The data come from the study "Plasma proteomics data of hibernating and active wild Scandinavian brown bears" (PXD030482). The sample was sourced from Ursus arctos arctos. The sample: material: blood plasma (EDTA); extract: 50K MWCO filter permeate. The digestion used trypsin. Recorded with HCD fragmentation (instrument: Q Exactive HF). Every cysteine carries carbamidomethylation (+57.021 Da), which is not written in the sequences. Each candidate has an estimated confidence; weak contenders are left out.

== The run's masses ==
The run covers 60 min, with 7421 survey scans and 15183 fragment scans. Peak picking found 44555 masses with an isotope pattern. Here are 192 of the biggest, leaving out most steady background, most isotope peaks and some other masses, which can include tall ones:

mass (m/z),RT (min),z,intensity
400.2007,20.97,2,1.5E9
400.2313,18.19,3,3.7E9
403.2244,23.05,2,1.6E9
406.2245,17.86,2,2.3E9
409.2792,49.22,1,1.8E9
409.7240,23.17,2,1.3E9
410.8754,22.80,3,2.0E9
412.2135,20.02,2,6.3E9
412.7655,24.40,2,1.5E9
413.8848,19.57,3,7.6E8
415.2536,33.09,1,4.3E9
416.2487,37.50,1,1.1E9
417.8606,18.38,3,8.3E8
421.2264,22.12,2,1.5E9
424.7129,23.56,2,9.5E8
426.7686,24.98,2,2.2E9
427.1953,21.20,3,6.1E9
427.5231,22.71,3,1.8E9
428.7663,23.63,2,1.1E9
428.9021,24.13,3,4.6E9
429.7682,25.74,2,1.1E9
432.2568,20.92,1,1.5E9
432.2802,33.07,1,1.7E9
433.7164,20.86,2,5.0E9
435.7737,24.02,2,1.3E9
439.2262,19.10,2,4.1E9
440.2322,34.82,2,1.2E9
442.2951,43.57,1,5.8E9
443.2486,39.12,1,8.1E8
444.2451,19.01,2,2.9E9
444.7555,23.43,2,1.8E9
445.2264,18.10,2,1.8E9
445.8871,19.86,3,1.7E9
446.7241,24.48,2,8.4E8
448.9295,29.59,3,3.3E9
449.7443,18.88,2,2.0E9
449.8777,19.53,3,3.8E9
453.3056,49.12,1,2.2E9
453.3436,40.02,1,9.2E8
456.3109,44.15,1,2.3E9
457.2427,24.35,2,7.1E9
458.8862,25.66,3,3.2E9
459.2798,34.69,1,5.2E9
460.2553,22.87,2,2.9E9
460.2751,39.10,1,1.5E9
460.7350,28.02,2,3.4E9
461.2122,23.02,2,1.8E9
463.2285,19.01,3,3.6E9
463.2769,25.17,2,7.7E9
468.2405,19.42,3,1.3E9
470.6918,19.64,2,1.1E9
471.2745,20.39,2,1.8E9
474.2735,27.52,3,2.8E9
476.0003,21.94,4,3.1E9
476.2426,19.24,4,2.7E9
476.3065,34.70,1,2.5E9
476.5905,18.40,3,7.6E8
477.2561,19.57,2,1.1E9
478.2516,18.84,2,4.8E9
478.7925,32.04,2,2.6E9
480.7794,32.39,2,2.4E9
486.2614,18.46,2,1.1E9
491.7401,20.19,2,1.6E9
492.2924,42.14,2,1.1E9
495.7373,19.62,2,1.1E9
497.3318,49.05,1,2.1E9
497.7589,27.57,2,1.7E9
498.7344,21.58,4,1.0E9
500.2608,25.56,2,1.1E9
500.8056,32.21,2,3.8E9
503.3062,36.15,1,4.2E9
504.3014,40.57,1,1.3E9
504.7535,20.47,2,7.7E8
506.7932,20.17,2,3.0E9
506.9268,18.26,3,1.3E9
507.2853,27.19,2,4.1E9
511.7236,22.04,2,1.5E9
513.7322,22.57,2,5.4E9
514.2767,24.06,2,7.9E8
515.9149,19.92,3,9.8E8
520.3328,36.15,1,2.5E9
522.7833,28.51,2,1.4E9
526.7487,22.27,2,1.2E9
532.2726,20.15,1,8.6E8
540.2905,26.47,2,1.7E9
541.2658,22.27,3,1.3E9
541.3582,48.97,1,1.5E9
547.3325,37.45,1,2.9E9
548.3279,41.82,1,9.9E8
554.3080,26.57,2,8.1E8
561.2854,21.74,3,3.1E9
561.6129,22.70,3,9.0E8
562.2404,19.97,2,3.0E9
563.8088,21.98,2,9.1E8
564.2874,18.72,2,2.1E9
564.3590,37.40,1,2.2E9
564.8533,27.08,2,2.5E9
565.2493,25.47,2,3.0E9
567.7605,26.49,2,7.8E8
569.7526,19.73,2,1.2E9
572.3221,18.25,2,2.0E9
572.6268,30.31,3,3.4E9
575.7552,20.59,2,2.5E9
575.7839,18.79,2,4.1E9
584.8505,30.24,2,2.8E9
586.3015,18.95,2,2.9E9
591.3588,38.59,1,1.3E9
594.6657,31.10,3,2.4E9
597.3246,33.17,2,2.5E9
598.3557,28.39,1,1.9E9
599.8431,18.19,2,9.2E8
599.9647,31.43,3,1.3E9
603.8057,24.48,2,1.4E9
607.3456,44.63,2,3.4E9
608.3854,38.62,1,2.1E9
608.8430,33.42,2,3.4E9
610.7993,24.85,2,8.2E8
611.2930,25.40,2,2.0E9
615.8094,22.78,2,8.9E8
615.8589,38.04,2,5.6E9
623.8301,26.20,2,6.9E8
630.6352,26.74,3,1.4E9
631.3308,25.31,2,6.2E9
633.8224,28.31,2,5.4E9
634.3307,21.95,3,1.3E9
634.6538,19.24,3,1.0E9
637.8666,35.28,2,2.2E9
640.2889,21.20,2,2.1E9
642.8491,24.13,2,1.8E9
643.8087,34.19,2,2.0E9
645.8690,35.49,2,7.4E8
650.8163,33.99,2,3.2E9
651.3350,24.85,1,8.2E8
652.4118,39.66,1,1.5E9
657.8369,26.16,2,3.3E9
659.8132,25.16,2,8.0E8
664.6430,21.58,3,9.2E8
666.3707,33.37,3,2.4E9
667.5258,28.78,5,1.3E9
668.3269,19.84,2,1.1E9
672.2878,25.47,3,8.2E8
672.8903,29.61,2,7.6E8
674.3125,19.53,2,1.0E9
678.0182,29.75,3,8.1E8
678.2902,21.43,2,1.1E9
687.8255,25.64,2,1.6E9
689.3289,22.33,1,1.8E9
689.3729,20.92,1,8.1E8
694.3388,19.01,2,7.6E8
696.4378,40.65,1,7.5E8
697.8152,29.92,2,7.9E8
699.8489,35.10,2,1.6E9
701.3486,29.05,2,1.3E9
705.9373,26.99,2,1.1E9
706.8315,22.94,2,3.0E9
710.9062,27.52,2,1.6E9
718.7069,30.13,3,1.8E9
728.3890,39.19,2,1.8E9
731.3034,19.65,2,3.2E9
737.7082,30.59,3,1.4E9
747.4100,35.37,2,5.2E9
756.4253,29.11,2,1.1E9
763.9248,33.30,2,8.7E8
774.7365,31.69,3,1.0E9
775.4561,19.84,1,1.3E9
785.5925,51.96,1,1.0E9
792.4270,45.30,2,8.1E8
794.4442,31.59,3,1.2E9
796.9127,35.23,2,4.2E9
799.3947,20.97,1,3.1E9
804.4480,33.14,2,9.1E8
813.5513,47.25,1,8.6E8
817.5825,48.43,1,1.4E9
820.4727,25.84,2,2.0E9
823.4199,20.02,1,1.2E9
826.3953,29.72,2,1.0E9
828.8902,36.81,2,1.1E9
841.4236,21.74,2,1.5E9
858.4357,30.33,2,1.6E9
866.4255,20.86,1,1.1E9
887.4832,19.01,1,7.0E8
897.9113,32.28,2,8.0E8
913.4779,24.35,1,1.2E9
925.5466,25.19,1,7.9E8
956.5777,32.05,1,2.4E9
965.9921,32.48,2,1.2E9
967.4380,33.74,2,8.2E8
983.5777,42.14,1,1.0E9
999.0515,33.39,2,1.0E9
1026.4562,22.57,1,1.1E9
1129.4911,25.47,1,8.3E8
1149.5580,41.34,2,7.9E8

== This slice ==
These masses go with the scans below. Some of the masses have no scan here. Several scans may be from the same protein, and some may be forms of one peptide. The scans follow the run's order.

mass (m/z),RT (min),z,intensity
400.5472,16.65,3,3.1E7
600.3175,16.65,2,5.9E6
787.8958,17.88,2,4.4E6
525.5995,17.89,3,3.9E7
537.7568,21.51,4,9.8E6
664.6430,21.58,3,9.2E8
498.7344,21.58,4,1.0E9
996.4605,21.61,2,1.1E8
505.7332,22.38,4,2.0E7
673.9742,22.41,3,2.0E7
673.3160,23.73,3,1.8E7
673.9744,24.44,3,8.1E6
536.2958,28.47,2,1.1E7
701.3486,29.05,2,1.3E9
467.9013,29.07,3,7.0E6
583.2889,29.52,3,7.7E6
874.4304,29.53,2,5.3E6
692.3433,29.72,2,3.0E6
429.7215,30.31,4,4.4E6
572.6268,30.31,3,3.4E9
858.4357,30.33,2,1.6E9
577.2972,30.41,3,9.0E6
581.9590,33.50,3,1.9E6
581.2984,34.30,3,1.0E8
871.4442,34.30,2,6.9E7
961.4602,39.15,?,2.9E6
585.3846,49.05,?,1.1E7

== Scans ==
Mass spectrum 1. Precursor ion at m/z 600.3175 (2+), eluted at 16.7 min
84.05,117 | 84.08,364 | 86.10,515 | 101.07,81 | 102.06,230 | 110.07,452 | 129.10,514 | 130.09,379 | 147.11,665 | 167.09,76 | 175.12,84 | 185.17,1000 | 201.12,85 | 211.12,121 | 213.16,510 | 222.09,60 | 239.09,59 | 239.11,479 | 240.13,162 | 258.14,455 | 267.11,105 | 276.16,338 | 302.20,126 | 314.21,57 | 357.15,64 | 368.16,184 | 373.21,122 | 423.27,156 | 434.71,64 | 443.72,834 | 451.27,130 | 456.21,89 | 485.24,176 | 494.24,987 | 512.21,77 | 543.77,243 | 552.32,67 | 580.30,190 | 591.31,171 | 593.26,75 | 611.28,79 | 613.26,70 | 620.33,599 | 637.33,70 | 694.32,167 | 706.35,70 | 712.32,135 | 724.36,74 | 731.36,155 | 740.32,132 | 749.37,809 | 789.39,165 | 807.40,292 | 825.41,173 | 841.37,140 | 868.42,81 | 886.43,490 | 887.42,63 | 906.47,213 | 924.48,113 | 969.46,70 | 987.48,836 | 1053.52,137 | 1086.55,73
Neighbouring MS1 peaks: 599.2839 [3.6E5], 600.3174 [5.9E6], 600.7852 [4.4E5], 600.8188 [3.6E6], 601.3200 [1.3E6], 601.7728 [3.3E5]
Peptide call: LVTHEGSTVEK
Confidence in the match: 99%
Matched peaks: 84.05 = imm(E-H2O) | 84.08 = imm(K-NH3) | 86.10 = imm(L/I) | 102.06 = imm(E) | 110.07 = imm(H) | 129.10 = y1-H2O | 130.09 = y1-NH3 | 147.11 = y1 | 185.17 = a2 | 201.12 = internal VT | 211.12 = internal TH-CO | 213.16 = b2 | 239.11 = internal TH | 258.14 = y2-H2O | 267.11 = internal HE | 276.16 = y2 | 314.21 = b3 | 368.16 = internal THE | 423.27 = a4 | 434.71 = y8-H2O++ | 443.72 = y8++ | 451.27 = b4 | 485.24 = y9-H2O++ | 494.24 = y9++ | 543.77 = y10++ | 580.30 = b5 | 591.31 = precursor-H2O++ | 620.33 = y6 | 637.33 = b6 | 706.35 = b7-H2O | 724.36 = b7 | 731.36 = y7-H2O | 749.37 = y7 | 807.40 = b8-H2O | 825.41 = b8 | 868.42 = y8-H2O | 886.43 = y8 | 906.47 = b9-H2O | 924.48 = b9 | 969.46 = y9-H2O | 987.48 = y9 | 1053.52 = b10

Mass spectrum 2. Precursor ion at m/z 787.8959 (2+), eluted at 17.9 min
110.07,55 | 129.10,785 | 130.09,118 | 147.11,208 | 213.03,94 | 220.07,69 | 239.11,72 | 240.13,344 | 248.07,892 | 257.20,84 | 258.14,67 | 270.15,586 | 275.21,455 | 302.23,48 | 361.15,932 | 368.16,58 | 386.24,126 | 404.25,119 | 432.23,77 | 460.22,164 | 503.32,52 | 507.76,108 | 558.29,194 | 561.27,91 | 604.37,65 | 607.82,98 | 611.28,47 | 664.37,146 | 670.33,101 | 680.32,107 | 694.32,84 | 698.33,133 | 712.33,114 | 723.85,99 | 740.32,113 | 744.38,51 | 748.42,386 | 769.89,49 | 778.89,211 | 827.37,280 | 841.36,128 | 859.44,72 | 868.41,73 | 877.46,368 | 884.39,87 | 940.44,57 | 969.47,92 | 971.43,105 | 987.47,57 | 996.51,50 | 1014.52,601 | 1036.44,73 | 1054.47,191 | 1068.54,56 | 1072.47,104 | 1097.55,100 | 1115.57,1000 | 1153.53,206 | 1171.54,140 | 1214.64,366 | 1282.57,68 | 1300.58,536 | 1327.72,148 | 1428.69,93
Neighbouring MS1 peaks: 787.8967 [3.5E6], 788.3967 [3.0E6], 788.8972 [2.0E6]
Peptide call: SCLVTHEGSTVEKK
Confidence in the match: 99%
Matched peaks: 110.07 = imm(H) | 129.10 = y1-H2O | 130.09 = y1-NH3 | 147.11 = y1 | 220.07 = a2 | 239.11 = internal TH | 240.13 = internal EK-H2O | 248.07 = b2 | 257.20 = y2-H2O | 258.14 = internal EK | 275.21 = y2 | 361.15 = b3 | 368.16 = internal THE | 386.24 = y3-H2O | 404.25 = y3 | 432.23 = a4 | 460.22 = b4 | 503.32 = y4 | 507.76 = y9++ | 558.29 = y10++ | 561.27 = b5 | 604.37 = y5 | 607.82 = y11++ | 664.37 = y12++ | 670.33 = a6 | 680.32 = b6-H2O | 698.33 = b6 | 744.38 = y13++ | 748.42 = y7 | 778.89 = precursor-H2O++ | 827.37 = b7 | 859.44 = y8-H2O | 877.46 = y8 | 884.39 = b8 | 971.43 = b9 | 996.51 = y9-H2O | 1014.52 = y9 | 1054.47 = b10-H2O | 1072.47 = b10 | 1097.55 = y10-H2O | 1115.57 = y10 | 1153.53 = b11-H2O | 1171.54 = b11 | 1214.64 = y11 | 1282.57 = b12-H2O | 1300.58 = b12 | 1327.72 = y12 | 1428.69 = b13

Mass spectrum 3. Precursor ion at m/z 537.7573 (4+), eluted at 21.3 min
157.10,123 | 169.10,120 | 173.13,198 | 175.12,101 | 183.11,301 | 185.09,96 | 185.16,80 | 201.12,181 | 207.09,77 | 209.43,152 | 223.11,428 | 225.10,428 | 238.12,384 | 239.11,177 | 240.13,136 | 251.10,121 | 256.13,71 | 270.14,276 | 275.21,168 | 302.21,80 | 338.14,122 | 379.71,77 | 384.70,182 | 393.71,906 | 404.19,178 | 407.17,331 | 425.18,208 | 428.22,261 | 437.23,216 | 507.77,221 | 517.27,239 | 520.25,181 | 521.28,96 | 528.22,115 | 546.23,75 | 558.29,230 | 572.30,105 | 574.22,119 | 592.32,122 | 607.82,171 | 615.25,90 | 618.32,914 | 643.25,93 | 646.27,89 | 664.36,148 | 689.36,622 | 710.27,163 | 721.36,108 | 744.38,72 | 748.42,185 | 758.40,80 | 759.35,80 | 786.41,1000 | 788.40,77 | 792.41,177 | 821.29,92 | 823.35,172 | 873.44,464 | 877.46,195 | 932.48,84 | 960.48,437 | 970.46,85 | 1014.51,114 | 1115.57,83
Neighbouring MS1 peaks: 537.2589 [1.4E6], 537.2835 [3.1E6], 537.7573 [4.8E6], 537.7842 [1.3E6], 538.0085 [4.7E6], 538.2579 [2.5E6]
Compared with scan 2, the neutral mass is about 573.22 Da heavier. Shared peaks include scan 2's y8, y9, y9++, y10, y10++, y11++, y12++ and y13++. Moved by the same mass: that scan's b2 to 821.29 (b7 here).
Peptide call: SHSSFS[+27.9949]CLVTHEGSTVEKK
Confidence in the match: 80%
Other candidates: SHSS[+27.9949]FSCLVTHEGSTVEKK (5%); SHS[+27.9949]SFSCLVTHEGSTVEKK (5%)
Matched peaks, assuming the first: 207.09 = b2-H2O | 225.10 = b2 | 275.21 = y2 | 507.77 = y9++ | 528.22 = b5-H2O | 546.23 = b5 | 558.29 = y10++ | 607.82 = y11++ | 643.25 = b6-H2O | 664.36 = y12++ | 744.38 = y13++ | 748.42 = y7 | 821.29 = b7 | 823.35 = b15++ | 877.46 = y8 | 1014.51 = y9 | 1115.57 = y10

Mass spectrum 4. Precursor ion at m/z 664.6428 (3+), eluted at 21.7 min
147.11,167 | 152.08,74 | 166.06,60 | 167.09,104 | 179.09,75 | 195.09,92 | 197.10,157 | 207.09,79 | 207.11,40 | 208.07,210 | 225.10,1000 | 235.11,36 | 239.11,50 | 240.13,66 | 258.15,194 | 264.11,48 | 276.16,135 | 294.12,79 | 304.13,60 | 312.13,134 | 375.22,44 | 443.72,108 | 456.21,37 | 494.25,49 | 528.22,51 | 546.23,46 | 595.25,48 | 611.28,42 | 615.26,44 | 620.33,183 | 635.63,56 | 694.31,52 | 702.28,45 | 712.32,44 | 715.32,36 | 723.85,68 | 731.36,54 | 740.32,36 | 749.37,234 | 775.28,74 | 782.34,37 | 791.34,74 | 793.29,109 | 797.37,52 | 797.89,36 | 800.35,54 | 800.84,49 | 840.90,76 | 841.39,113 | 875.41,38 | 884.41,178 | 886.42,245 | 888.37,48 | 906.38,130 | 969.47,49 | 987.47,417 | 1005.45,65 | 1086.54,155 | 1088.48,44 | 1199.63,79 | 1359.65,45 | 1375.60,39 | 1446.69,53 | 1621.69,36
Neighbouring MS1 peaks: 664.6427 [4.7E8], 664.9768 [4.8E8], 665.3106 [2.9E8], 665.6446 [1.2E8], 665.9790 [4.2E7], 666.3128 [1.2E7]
Relative to scan 1, this peptide measures about 792.29 Da heavier. The peaks in common include that scan's y1, y2, y6, y7, y8, y8++ and y9. Moved by the same mass: that scan's b2 to 1005.45 (b9 here).
Peptide call: SHSSFSCLVTHEGSTVEK
Confidence in the match: 99%
Matched peaks: 147.11 = y1 | 197.10 = a2 | 207.09 = b2-H2O | 207.11 = internal SF-CO | 225.10 = b2 | 235.11 = internal SF | 239.11 = internal TH | 258.15 = y2-H2O | 276.16 = y2 | 294.12 = b3-H2O | 312.13 = b3 | 375.22 = y3 | 443.72 = y8++ | 528.22 = b5-H2O | 546.23 = b5 | 615.26 = b6-H2O | 620.33 = y6 | 635.63 = y17+++ | 715.32 = b13++ | 723.85 = y13++ | 731.36 = y7-H2O | 749.37 = y7 | 775.28 = b7-H2O | 793.29 = b7 | 797.37 = y14++ | 800.35 = b15-H2O++ | 840.90 = y15++ | 875.41 = y16-H2O++ | 884.41 = y16++ | 886.42 = y8 | 888.37 = b8-H2O | 906.38 = b8 | 969.47 = y9-H2O | 987.47 = y9 | 1005.45 = b9 | 1086.54 = y10 | 1088.48 = b10-H2O | 1199.63 = y11 | 1359.65 = y12 | 1446.69 = y13

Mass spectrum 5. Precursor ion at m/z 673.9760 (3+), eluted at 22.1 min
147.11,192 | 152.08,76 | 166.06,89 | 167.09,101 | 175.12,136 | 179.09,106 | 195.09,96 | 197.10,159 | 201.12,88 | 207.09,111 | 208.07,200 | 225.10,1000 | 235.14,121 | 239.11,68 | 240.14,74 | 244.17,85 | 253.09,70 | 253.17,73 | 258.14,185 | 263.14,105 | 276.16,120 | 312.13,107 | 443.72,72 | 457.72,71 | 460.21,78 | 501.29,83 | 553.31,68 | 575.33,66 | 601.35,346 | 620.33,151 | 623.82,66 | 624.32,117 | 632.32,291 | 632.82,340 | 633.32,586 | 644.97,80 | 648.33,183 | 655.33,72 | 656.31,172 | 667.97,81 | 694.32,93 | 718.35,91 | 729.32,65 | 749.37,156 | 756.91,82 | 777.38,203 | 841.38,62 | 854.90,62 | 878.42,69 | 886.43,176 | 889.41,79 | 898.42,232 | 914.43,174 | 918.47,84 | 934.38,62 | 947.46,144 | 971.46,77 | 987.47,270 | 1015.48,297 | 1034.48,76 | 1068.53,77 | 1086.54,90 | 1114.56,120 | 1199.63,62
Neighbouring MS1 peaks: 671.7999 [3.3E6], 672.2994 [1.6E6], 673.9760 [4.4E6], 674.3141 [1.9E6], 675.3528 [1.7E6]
Peptide call: SHSS[+27.9949]FSCLVTHEGSTVEK
Confidence in the match: 45%
Other candidates: SHSSFS[+27.9949]CLVTHEGSTVEK (45%)
Matched peaks, assuming the first: 147.11 = y1 | 197.10 = a2 | 207.09 = b2-H2O | 225.10 = b2 | 258.14 = y2-H2O | 276.16 = y2 | 312.13 = b3 | 443.72 = y8++ | 620.33 = y6 | 644.97 = y17+++ | 667.97 = precursor-H2O+++ | 749.37 = y7 | 854.90 = y15++ | 886.43 = y8 | 889.41 = y16-H2O++ | 898.42 = y16++ | 934.38 = b8 | 987.47 = y9 | 1068.53 = y10-H2O | 1086.54 = y10 | 1199.63 = y11

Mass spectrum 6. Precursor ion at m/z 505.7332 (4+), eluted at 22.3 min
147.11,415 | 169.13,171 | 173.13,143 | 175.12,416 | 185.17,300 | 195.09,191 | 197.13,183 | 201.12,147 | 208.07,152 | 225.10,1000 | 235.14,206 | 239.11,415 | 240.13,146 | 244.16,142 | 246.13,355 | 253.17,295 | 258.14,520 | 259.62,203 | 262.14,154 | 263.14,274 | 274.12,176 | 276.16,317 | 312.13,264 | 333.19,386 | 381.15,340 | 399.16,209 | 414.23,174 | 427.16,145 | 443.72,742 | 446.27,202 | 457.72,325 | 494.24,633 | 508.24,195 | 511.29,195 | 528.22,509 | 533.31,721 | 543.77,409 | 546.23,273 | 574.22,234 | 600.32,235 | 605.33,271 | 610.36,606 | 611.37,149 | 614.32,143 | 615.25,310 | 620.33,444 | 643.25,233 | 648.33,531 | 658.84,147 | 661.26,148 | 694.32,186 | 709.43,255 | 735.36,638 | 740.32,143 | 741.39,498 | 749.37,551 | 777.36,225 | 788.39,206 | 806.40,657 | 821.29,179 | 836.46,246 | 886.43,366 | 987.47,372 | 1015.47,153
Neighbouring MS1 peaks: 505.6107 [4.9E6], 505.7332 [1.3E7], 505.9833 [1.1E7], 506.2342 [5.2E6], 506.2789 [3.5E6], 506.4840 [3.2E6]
Against scan 4, this peptide measures about 28.00 Da heavier. Shared peaks include scan 4's b5, y1, y2, y6, y7, y8, y8++ and y9. Shifted by that mass: scan 4's b7 to 821.29.
Peptide call: SHSSFS[+27.9949]CLVTHEGSTVEK
Confidence in the match: 90%
Matched peaks: 147.11 = y1 | 173.13 = internal VT-CO | 201.12 = internal VT | 225.10 = b2 | 239.11 = internal TH | 246.13 = internal CL-CO | 258.14 = y2-H2O | 274.12 = internal CL | 276.16 = y2 | 312.13 = b3 | 381.15 = b4-H2O | 399.16 = b4 | 443.72 = y8++ | 494.24 = y9++ | 528.22 = b5-H2O | 543.77 = y10++ | 546.23 = b5 | 600.32 = y11++ | 620.33 = y6 | 643.25 = b6-H2O | 661.26 = b6 | 749.37 = y7 | 821.29 = b7 | 886.43 = y8 | 987.47 = y9

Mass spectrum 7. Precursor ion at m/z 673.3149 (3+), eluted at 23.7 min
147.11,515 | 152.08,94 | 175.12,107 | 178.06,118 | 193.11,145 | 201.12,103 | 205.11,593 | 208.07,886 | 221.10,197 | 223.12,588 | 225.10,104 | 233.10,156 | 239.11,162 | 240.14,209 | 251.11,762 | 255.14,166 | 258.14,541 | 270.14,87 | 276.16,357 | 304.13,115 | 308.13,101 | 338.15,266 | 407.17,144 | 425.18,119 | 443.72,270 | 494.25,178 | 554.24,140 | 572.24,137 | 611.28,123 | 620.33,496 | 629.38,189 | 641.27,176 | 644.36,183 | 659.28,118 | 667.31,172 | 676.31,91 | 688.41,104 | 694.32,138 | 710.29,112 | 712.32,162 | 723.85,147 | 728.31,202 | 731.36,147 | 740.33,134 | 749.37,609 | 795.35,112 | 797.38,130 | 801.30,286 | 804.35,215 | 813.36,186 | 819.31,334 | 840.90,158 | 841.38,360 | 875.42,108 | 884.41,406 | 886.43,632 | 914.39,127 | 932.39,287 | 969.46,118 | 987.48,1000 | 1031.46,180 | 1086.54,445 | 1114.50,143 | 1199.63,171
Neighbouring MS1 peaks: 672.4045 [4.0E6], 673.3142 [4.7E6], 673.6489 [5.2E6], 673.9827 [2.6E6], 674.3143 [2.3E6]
Against scan 4, this peptide measures about 26.02 Da heavier. Recurring here: scan 4's y8++, y9, y10, y11, y13++, y14++, y15++ and y16++. Moved by the same mass: scan 4's b2 to 251.11, b3 to 338.15, b5 to 572.24, b7 to 819.31, b8 to 932.39.
Peptide call: [+26.0157]-SHSSFSCLVTHEGSTVEK
Confidence in the match: 85%
Matched peaks: 147.11 = y1 | 201.12 = internal VT | 221.10 = internal TH-H2O | 223.12 = a2 | 225.10 = internal HS | 233.10 = b2-H2O | 239.11 = internal TH | 251.11 = b2 | 258.14 = y2-H2O | 276.16 = y2 | 338.15 = b3 | 407.17 = b4-H2O | 425.18 = b4 | 443.72 = y8++ | 554.24 = b5-H2O | 572.24 = b5 | 620.33 = y6 | 641.27 = b6-H2O | 659.28 = b6 | 667.31 = precursor-H2O+++ | 723.85 = y13++ | 731.36 = y7-H2O | 749.37 = y7 | 797.38 = y14++ | 801.30 = b7-H2O | 813.36 = b15-H2O++ | 819.31 = b7 | 840.90 = y15++ | 875.42 = y16-H2O++ | 884.41 = y16++ | 886.43 = y8 | 914.39 = b8-H2O | 932.39 = b8 | 969.46 = y9-H2O | 987.48 = y9 | 1031.46 = b9 | 1086.54 = y10 | 1114.50 = b10-H2O | 1199.63 = y11

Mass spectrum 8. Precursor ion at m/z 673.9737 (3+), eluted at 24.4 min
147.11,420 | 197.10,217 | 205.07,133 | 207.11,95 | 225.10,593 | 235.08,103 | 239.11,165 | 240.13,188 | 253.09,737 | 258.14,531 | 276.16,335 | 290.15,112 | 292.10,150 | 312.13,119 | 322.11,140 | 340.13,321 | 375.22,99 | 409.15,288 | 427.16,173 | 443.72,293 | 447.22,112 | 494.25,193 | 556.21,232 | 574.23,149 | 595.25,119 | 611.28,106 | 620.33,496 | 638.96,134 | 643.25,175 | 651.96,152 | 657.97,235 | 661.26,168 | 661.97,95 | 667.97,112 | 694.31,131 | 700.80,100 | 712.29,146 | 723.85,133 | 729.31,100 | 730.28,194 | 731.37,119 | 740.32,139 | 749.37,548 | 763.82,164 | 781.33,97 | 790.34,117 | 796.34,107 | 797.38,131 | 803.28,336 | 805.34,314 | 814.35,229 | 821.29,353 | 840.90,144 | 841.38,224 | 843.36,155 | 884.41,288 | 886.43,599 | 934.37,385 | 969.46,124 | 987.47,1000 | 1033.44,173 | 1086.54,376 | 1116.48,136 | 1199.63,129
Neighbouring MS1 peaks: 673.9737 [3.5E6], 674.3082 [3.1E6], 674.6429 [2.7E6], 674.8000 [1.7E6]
The same neutral mass as scan 6, at another charge, but 2 min later. A modification may sit on another residue here, which would move the fragments between the two sites. The peaks in common include that scan's b7, y1, y2, y6, y7, y8, y8++ and y9.
Peptide call: [+27.9949]-SHSSFSCLVTHEGSTVEK
Confidence in the match: 65%
Other candidates: S[+27.9949]HSSFSCLVTHEGSTVEK (25%)
Matched peaks, assuming the first: 147.11 = y1 | 225.10 = a2 | 235.08 = b2-H2O | 239.11 = internal TH | 253.09 = b2 | 258.14 = y2-H2O | 276.16 = y2 | 312.13 = a3 | 340.13 = b3 | 375.22 = y3 | 409.15 = b4-H2O | 427.16 = b4 | 443.72 = y8++ | 556.21 = b5-H2O | 574.23 = b5 | 620.33 = y6 | 643.25 = b6-H2O | 661.26 = b6 | 667.97 = precursor-H2O+++ | 700.80 = b12++ | 723.85 = y13++ | 729.31 = b13++ | 749.37 = y7 | 763.82 = b14-H2O++ | 797.38 = y14++ | 803.28 = b7-H2O | 814.35 = b15-H2O++ | 821.29 = b7 | 840.90 = y15++ | 884.41 = y16++ | 886.43 = y8 | 934.37 = b8 | 969.46 = y9-H2O | 987.47 = y9 | 1033.44 = b9 | 1086.54 = y10 | 1116.48 = b10-H2O | 1199.63 = y11

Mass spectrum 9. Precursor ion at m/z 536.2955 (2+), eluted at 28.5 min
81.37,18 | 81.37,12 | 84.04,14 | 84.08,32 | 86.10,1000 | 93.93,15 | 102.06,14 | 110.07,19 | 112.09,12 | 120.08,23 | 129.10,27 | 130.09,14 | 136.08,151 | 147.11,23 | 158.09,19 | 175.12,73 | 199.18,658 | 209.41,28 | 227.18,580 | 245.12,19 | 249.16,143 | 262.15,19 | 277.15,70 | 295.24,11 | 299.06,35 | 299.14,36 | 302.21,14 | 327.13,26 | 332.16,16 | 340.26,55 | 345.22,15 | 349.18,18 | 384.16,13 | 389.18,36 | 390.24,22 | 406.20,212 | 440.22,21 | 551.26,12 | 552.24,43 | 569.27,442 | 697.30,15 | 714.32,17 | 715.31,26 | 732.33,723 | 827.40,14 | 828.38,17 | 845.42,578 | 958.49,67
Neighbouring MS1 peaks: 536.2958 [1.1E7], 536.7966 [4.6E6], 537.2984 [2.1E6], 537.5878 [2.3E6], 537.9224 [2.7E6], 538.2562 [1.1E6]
Peptide call: LLIYYGSSR
Confidence in the match: 75%
Matched peaks: 86.10 = imm(L/I) | 112.09 = imm(R-NH3) | 136.08 = imm(Y) | 158.09 = y1-NH3 | 175.12 = y1 | 199.18 = a2 | 227.18 = b2 | 245.12 = y2-NH3 | 249.16 = internal IY-CO | 262.15 = y2 | 277.15 = internal IY | 299.14 = internal YY-CO | 327.13 = internal YY | 332.16 = y3-NH3 | 340.26 = b3 | 349.18 = y3 | 384.16 = internal YYG | 389.18 = y4-NH3 | 390.24 = internal LIY | 406.20 = y4 | 440.22 = internal IYY | 551.26 = y5-H2O | 552.24 = y5-NH3 | 569.27 = y5 | 714.32 = y6-H2O | 715.31 = y6-NH3 | 732.33 = y6 | 827.40 = y7-H2O | 845.42 = y7 | 958.49 = y8

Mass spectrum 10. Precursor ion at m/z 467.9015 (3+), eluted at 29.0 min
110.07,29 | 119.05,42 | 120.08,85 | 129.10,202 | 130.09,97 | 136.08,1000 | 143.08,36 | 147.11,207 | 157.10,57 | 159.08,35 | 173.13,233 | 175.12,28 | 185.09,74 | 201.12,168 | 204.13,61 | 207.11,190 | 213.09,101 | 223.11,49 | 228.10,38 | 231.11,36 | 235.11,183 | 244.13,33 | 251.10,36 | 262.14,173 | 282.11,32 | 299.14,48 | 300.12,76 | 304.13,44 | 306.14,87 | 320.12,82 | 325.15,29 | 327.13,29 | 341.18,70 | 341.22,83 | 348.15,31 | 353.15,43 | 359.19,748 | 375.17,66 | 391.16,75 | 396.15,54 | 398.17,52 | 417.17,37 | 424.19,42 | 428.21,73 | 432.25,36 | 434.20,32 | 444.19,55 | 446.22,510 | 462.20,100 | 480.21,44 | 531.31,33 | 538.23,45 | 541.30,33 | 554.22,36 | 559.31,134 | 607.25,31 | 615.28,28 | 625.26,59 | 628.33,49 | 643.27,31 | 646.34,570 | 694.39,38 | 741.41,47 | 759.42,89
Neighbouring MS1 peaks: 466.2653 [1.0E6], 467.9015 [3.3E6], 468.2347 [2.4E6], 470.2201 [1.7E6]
Peptide call: YAASSYLSLSPDK
Confidence in the match: 99%
Matched peaks: 129.10 = y1-H2O | 130.09 = y1-NH3 | 136.08 = imm(Y) | 143.08 = internal AA | 147.11 = y1 | 157.10 = internal SP-CO | 159.08 = internal AS | 173.13 = internal LS-CO | 185.09 = internal SP | 201.12 = internal LS | 207.11 = a2 | 213.09 = internal PD | 223.11 = internal SY-CO | 235.11 = b2 | 244.13 = y2-H2O | 251.10 = internal SY | 262.14 = y2 | 282.11 = internal SPD-H2O | 300.12 = internal SPD | 306.14 = b3 | 341.18 = y3-H2O | 359.19 = y3 | 375.17 = b4-H2O | 428.21 = y4-H2O | 446.22 = y4 | 462.20 = b5-H2O | 480.21 = b5 | 541.30 = y5-H2O | 559.31 = y5 | 615.28 = a6 | 625.26 = b6-H2O | 628.33 = y6-H2O | 643.27 = b6 | 646.34 = y6 | 741.41 = y7-H2O | 759.42 = y7

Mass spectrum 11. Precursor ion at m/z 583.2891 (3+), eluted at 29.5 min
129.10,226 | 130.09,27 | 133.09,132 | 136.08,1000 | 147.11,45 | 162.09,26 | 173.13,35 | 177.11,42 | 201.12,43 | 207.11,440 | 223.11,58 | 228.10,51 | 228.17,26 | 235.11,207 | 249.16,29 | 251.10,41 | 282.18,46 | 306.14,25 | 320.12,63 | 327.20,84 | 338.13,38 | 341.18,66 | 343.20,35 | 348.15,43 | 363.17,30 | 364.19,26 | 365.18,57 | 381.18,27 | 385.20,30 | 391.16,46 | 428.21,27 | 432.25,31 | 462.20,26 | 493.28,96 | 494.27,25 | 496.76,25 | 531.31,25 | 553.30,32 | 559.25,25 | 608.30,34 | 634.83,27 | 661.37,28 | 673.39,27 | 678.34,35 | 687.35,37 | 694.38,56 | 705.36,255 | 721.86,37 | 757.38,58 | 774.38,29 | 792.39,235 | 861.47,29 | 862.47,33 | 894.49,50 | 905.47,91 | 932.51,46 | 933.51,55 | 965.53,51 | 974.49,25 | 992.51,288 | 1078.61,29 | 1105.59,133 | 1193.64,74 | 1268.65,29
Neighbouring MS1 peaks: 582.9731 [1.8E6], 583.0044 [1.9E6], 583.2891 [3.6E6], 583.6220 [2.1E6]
Compared with scan 10, this peptide measures about 346.16 Da heavier. Shared peaks include scan 10's b2, b3 and y1. Moved by the same mass: that scan's y2 to 608.30 (y4 here), y3 to 705.36 (y5 here), y4 to 792.39 (y6 here), y5 to 905.47 (y7 here), y6 to 992.51 (y8 here).
Peptide call: YAASSYLSLSPDKW[+31.9898]K
Confidence in the match: 90%
Matched peaks: 129.10 = y1-H2O | 130.09 = y1-NH3 | 136.08 = imm(Y) | 147.11 = y1 | 173.13 = internal LS-CO | 201.12 = internal LS | 207.11 = a2 | 223.11 = internal SY-CO | 235.11 = b2 | 251.10 = internal SY | 306.14 = b3 | 320.12 = internal SSY-H2O | 338.13 = internal SSY | 341.18 = internal PDK | 348.15 = y2-NH3 | 364.19 = internal SYL | 365.18 = y2 | 462.20 = b5-H2O | 493.28 = y3 | 496.76 = y8++ | 553.30 = y9++ | 559.25 = internal PDKW[+31.9898] | 608.30 = y4 | 634.83 = y10++ | 678.34 = y11++ | 687.35 = y5-H2O | 705.36 = y5 | 721.86 = y12++ | 757.38 = y13++ | 774.38 = y6-H2O | 792.39 = y6 | 905.47 = y7 | 974.49 = y8-H2O | 992.51 = y8 | 1105.59 = y9 | 1268.65 = y10

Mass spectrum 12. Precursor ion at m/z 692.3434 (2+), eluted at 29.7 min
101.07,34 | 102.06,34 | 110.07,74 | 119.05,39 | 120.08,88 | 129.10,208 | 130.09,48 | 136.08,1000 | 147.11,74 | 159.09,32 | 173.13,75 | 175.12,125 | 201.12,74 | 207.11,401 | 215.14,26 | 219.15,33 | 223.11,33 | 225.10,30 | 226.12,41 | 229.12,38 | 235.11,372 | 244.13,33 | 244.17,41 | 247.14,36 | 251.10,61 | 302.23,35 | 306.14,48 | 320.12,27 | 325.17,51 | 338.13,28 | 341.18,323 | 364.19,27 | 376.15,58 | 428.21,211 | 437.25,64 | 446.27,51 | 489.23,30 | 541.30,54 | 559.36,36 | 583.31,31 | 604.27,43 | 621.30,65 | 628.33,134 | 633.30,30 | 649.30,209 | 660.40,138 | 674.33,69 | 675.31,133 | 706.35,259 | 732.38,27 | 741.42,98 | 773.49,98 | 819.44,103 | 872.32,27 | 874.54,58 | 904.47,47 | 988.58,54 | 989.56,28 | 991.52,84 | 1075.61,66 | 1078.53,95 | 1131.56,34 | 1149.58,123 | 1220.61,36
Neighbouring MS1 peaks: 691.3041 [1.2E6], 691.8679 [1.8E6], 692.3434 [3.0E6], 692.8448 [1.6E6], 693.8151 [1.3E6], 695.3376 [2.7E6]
Compared with scan 10, this peptide measures about 18.01 Da lighter. Shared peaks include that scan's b2, b3 and y1. Shifted by that mass: scan 10's y2 to 244.13, y3 to 341.18, y4 to 428.21, y5 to 541.30, y6 to 628.33.
Peptide call: YAASSYLSLSPD[-18.0106]K
Confidence in the match: 90%
Matched peaks: 129.10 = y1-H2O | 130.09 = y1-NH3 | 136.08 = imm(Y) | 147.11 = y1 | 173.13 = internal LS-CO | 201.12 = internal LS | 207.11 = a2 | 223.11 = internal SY-CO | 226.12 = y2-H2O | 235.11 = b2 | 244.13 = y2 | 251.10 = internal SY | 306.14 = b3 | 320.12 = internal SSY-H2O | 338.13 = internal SSY | 341.18 = y3 | 364.19 = internal SYL | 428.21 = y4 | 541.30 = y5 | 628.33 = y6 | 741.42 = y7 | 904.47 = y8 | 991.52 = y9 | 1078.53 = y10 | 1131.56 = y11-H2O | 1149.58 = y11 | 1220.61 = y12

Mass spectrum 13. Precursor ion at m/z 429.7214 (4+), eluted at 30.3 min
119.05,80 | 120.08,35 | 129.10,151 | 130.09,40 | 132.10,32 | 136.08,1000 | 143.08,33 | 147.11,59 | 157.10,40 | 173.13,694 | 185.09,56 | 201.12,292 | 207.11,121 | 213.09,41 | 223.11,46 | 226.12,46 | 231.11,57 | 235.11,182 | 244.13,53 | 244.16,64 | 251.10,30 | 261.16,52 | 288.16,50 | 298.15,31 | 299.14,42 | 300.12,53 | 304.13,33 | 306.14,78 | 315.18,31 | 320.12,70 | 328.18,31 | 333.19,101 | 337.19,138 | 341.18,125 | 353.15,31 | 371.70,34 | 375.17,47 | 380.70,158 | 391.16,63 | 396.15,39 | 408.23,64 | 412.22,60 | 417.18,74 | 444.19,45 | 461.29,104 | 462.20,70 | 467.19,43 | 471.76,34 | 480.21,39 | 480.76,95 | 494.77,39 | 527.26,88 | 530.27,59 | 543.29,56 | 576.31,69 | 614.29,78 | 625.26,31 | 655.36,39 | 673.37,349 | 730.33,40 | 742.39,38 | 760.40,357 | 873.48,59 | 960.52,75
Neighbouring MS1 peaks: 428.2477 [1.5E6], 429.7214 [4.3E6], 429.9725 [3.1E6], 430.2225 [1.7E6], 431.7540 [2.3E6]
Against scan 11, this peptide measures about 31.99 Da lighter. Shared peaks include scan 11's b2, b3 and y1. Shifted by that mass: that scan's y2 to 333.19, y3 to 461.29, y4 to 576.31, y5 to 673.37, y6 to 760.40.
Peptide call: YAASSYLSLSPDKWK
Confidence in the match: 99%
Matched peaks: 129.10 = y1-H2O | 130.09 = y1-NH3 | 136.08 = imm(Y) | 143.08 = internal AA | 147.11 = y1 | 157.10 = internal SP-CO | 173.13 = internal LS-CO | 185.09 = internal SP | 201.12 = internal LS | 207.11 = a2 | 213.09 = internal PD | 223.11 = internal SY-CO | 235.11 = b2 | 244.13 = internal DK | 251.10 = internal SY | 288.16 = internal SLS | 300.12 = internal SPD | 306.14 = b3 | 315.18 = y2-H2O | 328.18 = y5-H2O++ | 333.19 = y2 | 337.19 = y5++ | 341.18 = internal PDK | 371.70 = y6-H2O++ | 375.17 = b4-H2O | 380.70 = y6++ | 461.29 = y3 | 462.20 = b5-H2O | 471.76 = y8-H2O++ | 480.21 = b5 | 480.76 = y8++ | 527.26 = internal PDKW | 576.31 = y4 | 625.26 = b6-H2O | 673.37 = y5 | 742.39 = y6-H2O | 760.40 = y6 | 873.48 = y7 | 960.52 = y8

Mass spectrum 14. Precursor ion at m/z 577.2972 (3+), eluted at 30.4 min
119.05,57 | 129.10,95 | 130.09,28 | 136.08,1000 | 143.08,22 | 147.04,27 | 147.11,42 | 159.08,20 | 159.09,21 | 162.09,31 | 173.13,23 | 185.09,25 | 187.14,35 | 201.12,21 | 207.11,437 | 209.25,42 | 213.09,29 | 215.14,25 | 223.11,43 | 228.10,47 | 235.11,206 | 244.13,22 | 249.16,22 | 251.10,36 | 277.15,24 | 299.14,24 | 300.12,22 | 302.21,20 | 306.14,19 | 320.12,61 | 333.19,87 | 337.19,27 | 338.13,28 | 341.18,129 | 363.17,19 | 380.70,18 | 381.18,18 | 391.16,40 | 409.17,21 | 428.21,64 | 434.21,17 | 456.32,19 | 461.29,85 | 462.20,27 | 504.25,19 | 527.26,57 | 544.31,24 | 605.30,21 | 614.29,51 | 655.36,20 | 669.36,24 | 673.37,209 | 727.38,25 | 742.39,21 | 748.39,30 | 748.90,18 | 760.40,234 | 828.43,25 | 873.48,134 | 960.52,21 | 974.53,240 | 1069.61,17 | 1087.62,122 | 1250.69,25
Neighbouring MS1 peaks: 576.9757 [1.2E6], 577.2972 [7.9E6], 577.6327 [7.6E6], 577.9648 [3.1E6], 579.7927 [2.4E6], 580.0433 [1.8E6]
Peptide call: unassigned

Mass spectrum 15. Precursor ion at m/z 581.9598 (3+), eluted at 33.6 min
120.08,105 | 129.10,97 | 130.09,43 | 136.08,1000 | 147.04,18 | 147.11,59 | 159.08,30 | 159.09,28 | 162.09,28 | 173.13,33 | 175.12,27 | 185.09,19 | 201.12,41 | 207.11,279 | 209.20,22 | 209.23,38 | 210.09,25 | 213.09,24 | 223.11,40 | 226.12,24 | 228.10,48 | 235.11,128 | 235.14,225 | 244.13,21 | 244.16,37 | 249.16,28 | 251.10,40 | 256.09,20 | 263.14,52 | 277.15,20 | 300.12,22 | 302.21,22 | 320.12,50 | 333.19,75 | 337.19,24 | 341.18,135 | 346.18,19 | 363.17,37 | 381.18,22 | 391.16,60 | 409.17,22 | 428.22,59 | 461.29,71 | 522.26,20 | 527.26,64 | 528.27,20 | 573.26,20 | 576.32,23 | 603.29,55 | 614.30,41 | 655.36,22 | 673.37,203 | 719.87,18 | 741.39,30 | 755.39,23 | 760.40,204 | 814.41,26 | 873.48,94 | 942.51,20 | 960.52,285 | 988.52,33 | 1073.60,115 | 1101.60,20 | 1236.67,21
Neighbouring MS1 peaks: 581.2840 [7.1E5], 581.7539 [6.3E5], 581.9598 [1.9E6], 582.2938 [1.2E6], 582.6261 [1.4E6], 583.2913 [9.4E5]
Peptide call: YAAS[+27.9949]SYLSLSPDKWK
Confidence in the match: 45%
Other candidates: YAASS[+27.9949]YLSLSPDKWK (45%)
Matched peaks, assuming the first: 129.10 = y1-H2O | 130.09 = y1-NH3 | 136.08 = imm(Y) | 147.11 = y1 | 159.09 = imm(W) | 173.13 = internal LS-CO | 185.09 = internal SP | 201.12 = internal LS | 207.11 = a2 | 213.09 = internal PD | 223.11 = internal SY-CO | 235.11 = b2 | 244.13 = internal DK | 249.16 = internal YL-CO | 251.10 = internal SY | 277.15 = internal YL | 300.12 = internal SPD | 333.19 = y2 | 337.19 = y5++ | 341.18 = internal PDK | 428.22 = internal SPDK | 461.29 = y3 | 527.26 = internal PDKW | 576.32 = y4 | 655.36 = y5-H2O | 673.37 = y5 | 719.87 = y12++ | 755.39 = y13++ | 760.40 = y6 | 873.48 = y7 | 942.51 = y8-H2O | 960.52 = y8 | 1073.60 = y9 | 1236.67 = y10

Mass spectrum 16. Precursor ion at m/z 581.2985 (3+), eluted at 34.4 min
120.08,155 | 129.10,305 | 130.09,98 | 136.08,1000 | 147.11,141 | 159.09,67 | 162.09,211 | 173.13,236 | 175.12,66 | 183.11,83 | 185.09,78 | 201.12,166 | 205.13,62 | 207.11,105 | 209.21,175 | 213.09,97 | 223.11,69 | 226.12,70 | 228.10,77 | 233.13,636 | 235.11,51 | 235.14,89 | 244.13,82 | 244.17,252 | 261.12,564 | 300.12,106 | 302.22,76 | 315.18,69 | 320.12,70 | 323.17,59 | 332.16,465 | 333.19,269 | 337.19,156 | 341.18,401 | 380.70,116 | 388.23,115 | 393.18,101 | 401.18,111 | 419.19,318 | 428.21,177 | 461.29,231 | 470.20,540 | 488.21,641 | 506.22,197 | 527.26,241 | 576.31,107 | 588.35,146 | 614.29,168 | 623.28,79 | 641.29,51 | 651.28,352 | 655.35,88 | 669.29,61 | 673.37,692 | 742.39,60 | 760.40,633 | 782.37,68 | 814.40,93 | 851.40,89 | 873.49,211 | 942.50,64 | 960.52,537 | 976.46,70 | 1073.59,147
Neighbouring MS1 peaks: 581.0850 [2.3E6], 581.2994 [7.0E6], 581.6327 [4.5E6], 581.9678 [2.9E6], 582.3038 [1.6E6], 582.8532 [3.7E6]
Compared with scan 13, this peptide measures about 26.02 Da heavier. The peaks in common include that scan's y2, y3, y5, y5++, y6, y6++, y7 and y8. Moved by the same mass: that scan's b2 to 261.12, b3 to 332.16, b5 to 506.22.
Peptide call: [+26.0157]-YAASSYLSLSPDKWK
Confidence in the match: 90%
Matched peaks: 129.10 = y1-H2O | 130.09 = y1-NH3 | 136.08 = imm(Y) | 147.11 = y1 | 159.09 = imm(W) | 162.09 = a1 | 173.13 = internal LS-CO | 183.11 = internal LS-H2O | 185.09 = internal SP | 201.12 = internal LS | 213.09 = internal PD | 233.13 = a2 | 244.13 = internal DK | 261.12 = b2 | 300.12 = internal SPD | 315.18 = y2-H2O | 332.16 = b3 | 333.19 = y2 | 337.19 = y5++ | 341.18 = internal PDK | 380.70 = y6++ | 401.18 = b4-H2O | 419.19 = b4 | 428.21 = internal SPDK | 461.29 = y3 | 488.21 = b5-H2O | 506.22 = b5 | 527.26 = internal PDKW | 641.29 = a6 | 651.28 = b6-H2O | 655.35 = y5-H2O | 669.29 = b6 | 673.37 = y5 | 742.39 = y6-H2O | 760.40 = y6 | 782.37 = b7 | 851.40 = b8-H2O | 873.49 = y7 | 942.50 = y8-H2O | 960.52 = y8 | 1073.59 = y9

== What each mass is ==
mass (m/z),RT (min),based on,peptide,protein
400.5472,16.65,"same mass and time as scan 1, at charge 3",LVTHEGSTVEK,Ig-like domain-containing protein (A0A452QAK1)
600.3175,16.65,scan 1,LVTHEGSTVEK,Ig-like domain-containing protein (A0A452QAK1)
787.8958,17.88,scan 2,SCLVTHEGSTVEKK,Ig-like domain-containing protein (A0A452QAK1)
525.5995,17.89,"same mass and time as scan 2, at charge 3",SCLVTHEGSTVEKK,Ig-like domain-containing protein (A0A452QAK1)
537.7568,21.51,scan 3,SHSSFS[+27.9949]CLVTHEGSTVEKK (site uncertain),Ig-like domain-containing protein (A0A452QAK1)
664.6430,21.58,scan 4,SHSSFSCLVTHEGSTVEK,Ig-like domain-containing protein (A0A452QAK1)
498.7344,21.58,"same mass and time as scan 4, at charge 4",SHSSFSCLVTHEGSTVEK,Ig-like domain-containing protein (A0A452QAK1)
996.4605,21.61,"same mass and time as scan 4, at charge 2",SHSSFSCLVTHEGSTVEK,Ig-like domain-containing protein (A0A452QAK1)
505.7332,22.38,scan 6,SHSSFS[+27.9949]CLVTHEGSTVEK,Ig-like domain-containing protein (A0A452QAK1)
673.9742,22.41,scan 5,SHSS[+27.9949]FSCLVTHEGSTVEK (site uncertain),Ig-like domain-containing protein (A0A452QAK1)
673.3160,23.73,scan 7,[+26.0157]-SHSSFSCLVTHEGSTVEK,Ig-like domain-containing protein (A0A452QAK1)
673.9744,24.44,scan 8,[+27.9949]-SHSSFSCLVTHEGSTVEK (site uncertain),Ig-like domain-containing protein (A0A452QAK1)
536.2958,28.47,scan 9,LLIYYGSSR (uncertain),-
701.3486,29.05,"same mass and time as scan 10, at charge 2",YAASSYLSLSPDK,Ig-like domain-containing protein (A0A452QAK1)
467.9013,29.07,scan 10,YAASSYLSLSPDK,Ig-like domain-containing protein (A0A452QAK1)
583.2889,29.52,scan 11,YAASSYLSLSPDKW[+31.9898]K,Ig-like domain-containing protein (A0A452QAK1)
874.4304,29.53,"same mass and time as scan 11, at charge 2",YAASSYLSLSPDKW[+31.9898]K,Ig-like domain-containing protein (A0A452QAK1)
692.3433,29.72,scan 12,YAASSYLSLSPD[-18.0106]K,Ig-like domain-containing protein (A0A452QAK1)
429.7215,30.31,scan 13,YAASSYLSLSPDKWK,Ig-like domain-containing protein (A0A452QAK1)
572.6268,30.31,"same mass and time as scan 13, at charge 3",YAASSYLSLSPDKWK,Ig-like domain-containing protein (A0A452QAK1)
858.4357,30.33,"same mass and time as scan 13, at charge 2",YAASSYLSLSPDKWK,Ig-like domain-containing protein (A0A452QAK1)
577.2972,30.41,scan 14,no label,-
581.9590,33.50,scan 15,YAAS[+27.9949]SYLSLSPDKWK (site uncertain),Ig-like domain-containing protein (A0A452QAK1)
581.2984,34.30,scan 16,[+26.0157]-YAASSYLSLSPDKWK,Ig-like domain-containing protein (A0A452QAK1)
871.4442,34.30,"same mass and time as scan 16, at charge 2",[+26.0157]-YAASSYLSLSPDKWK,Ig-like domain-containing protein (A0A452QAK1)
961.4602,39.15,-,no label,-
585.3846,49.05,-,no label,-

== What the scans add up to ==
- Scans 1, 2, 3, 4, 5, 6, 7, 8, 10, 11, 12, 13, 15 and 16: 6 peptides of Ig-like domain-containing protein (A0A452QAK1, Ursus americanus). These scans cover residues 138-171 of its 178 residues.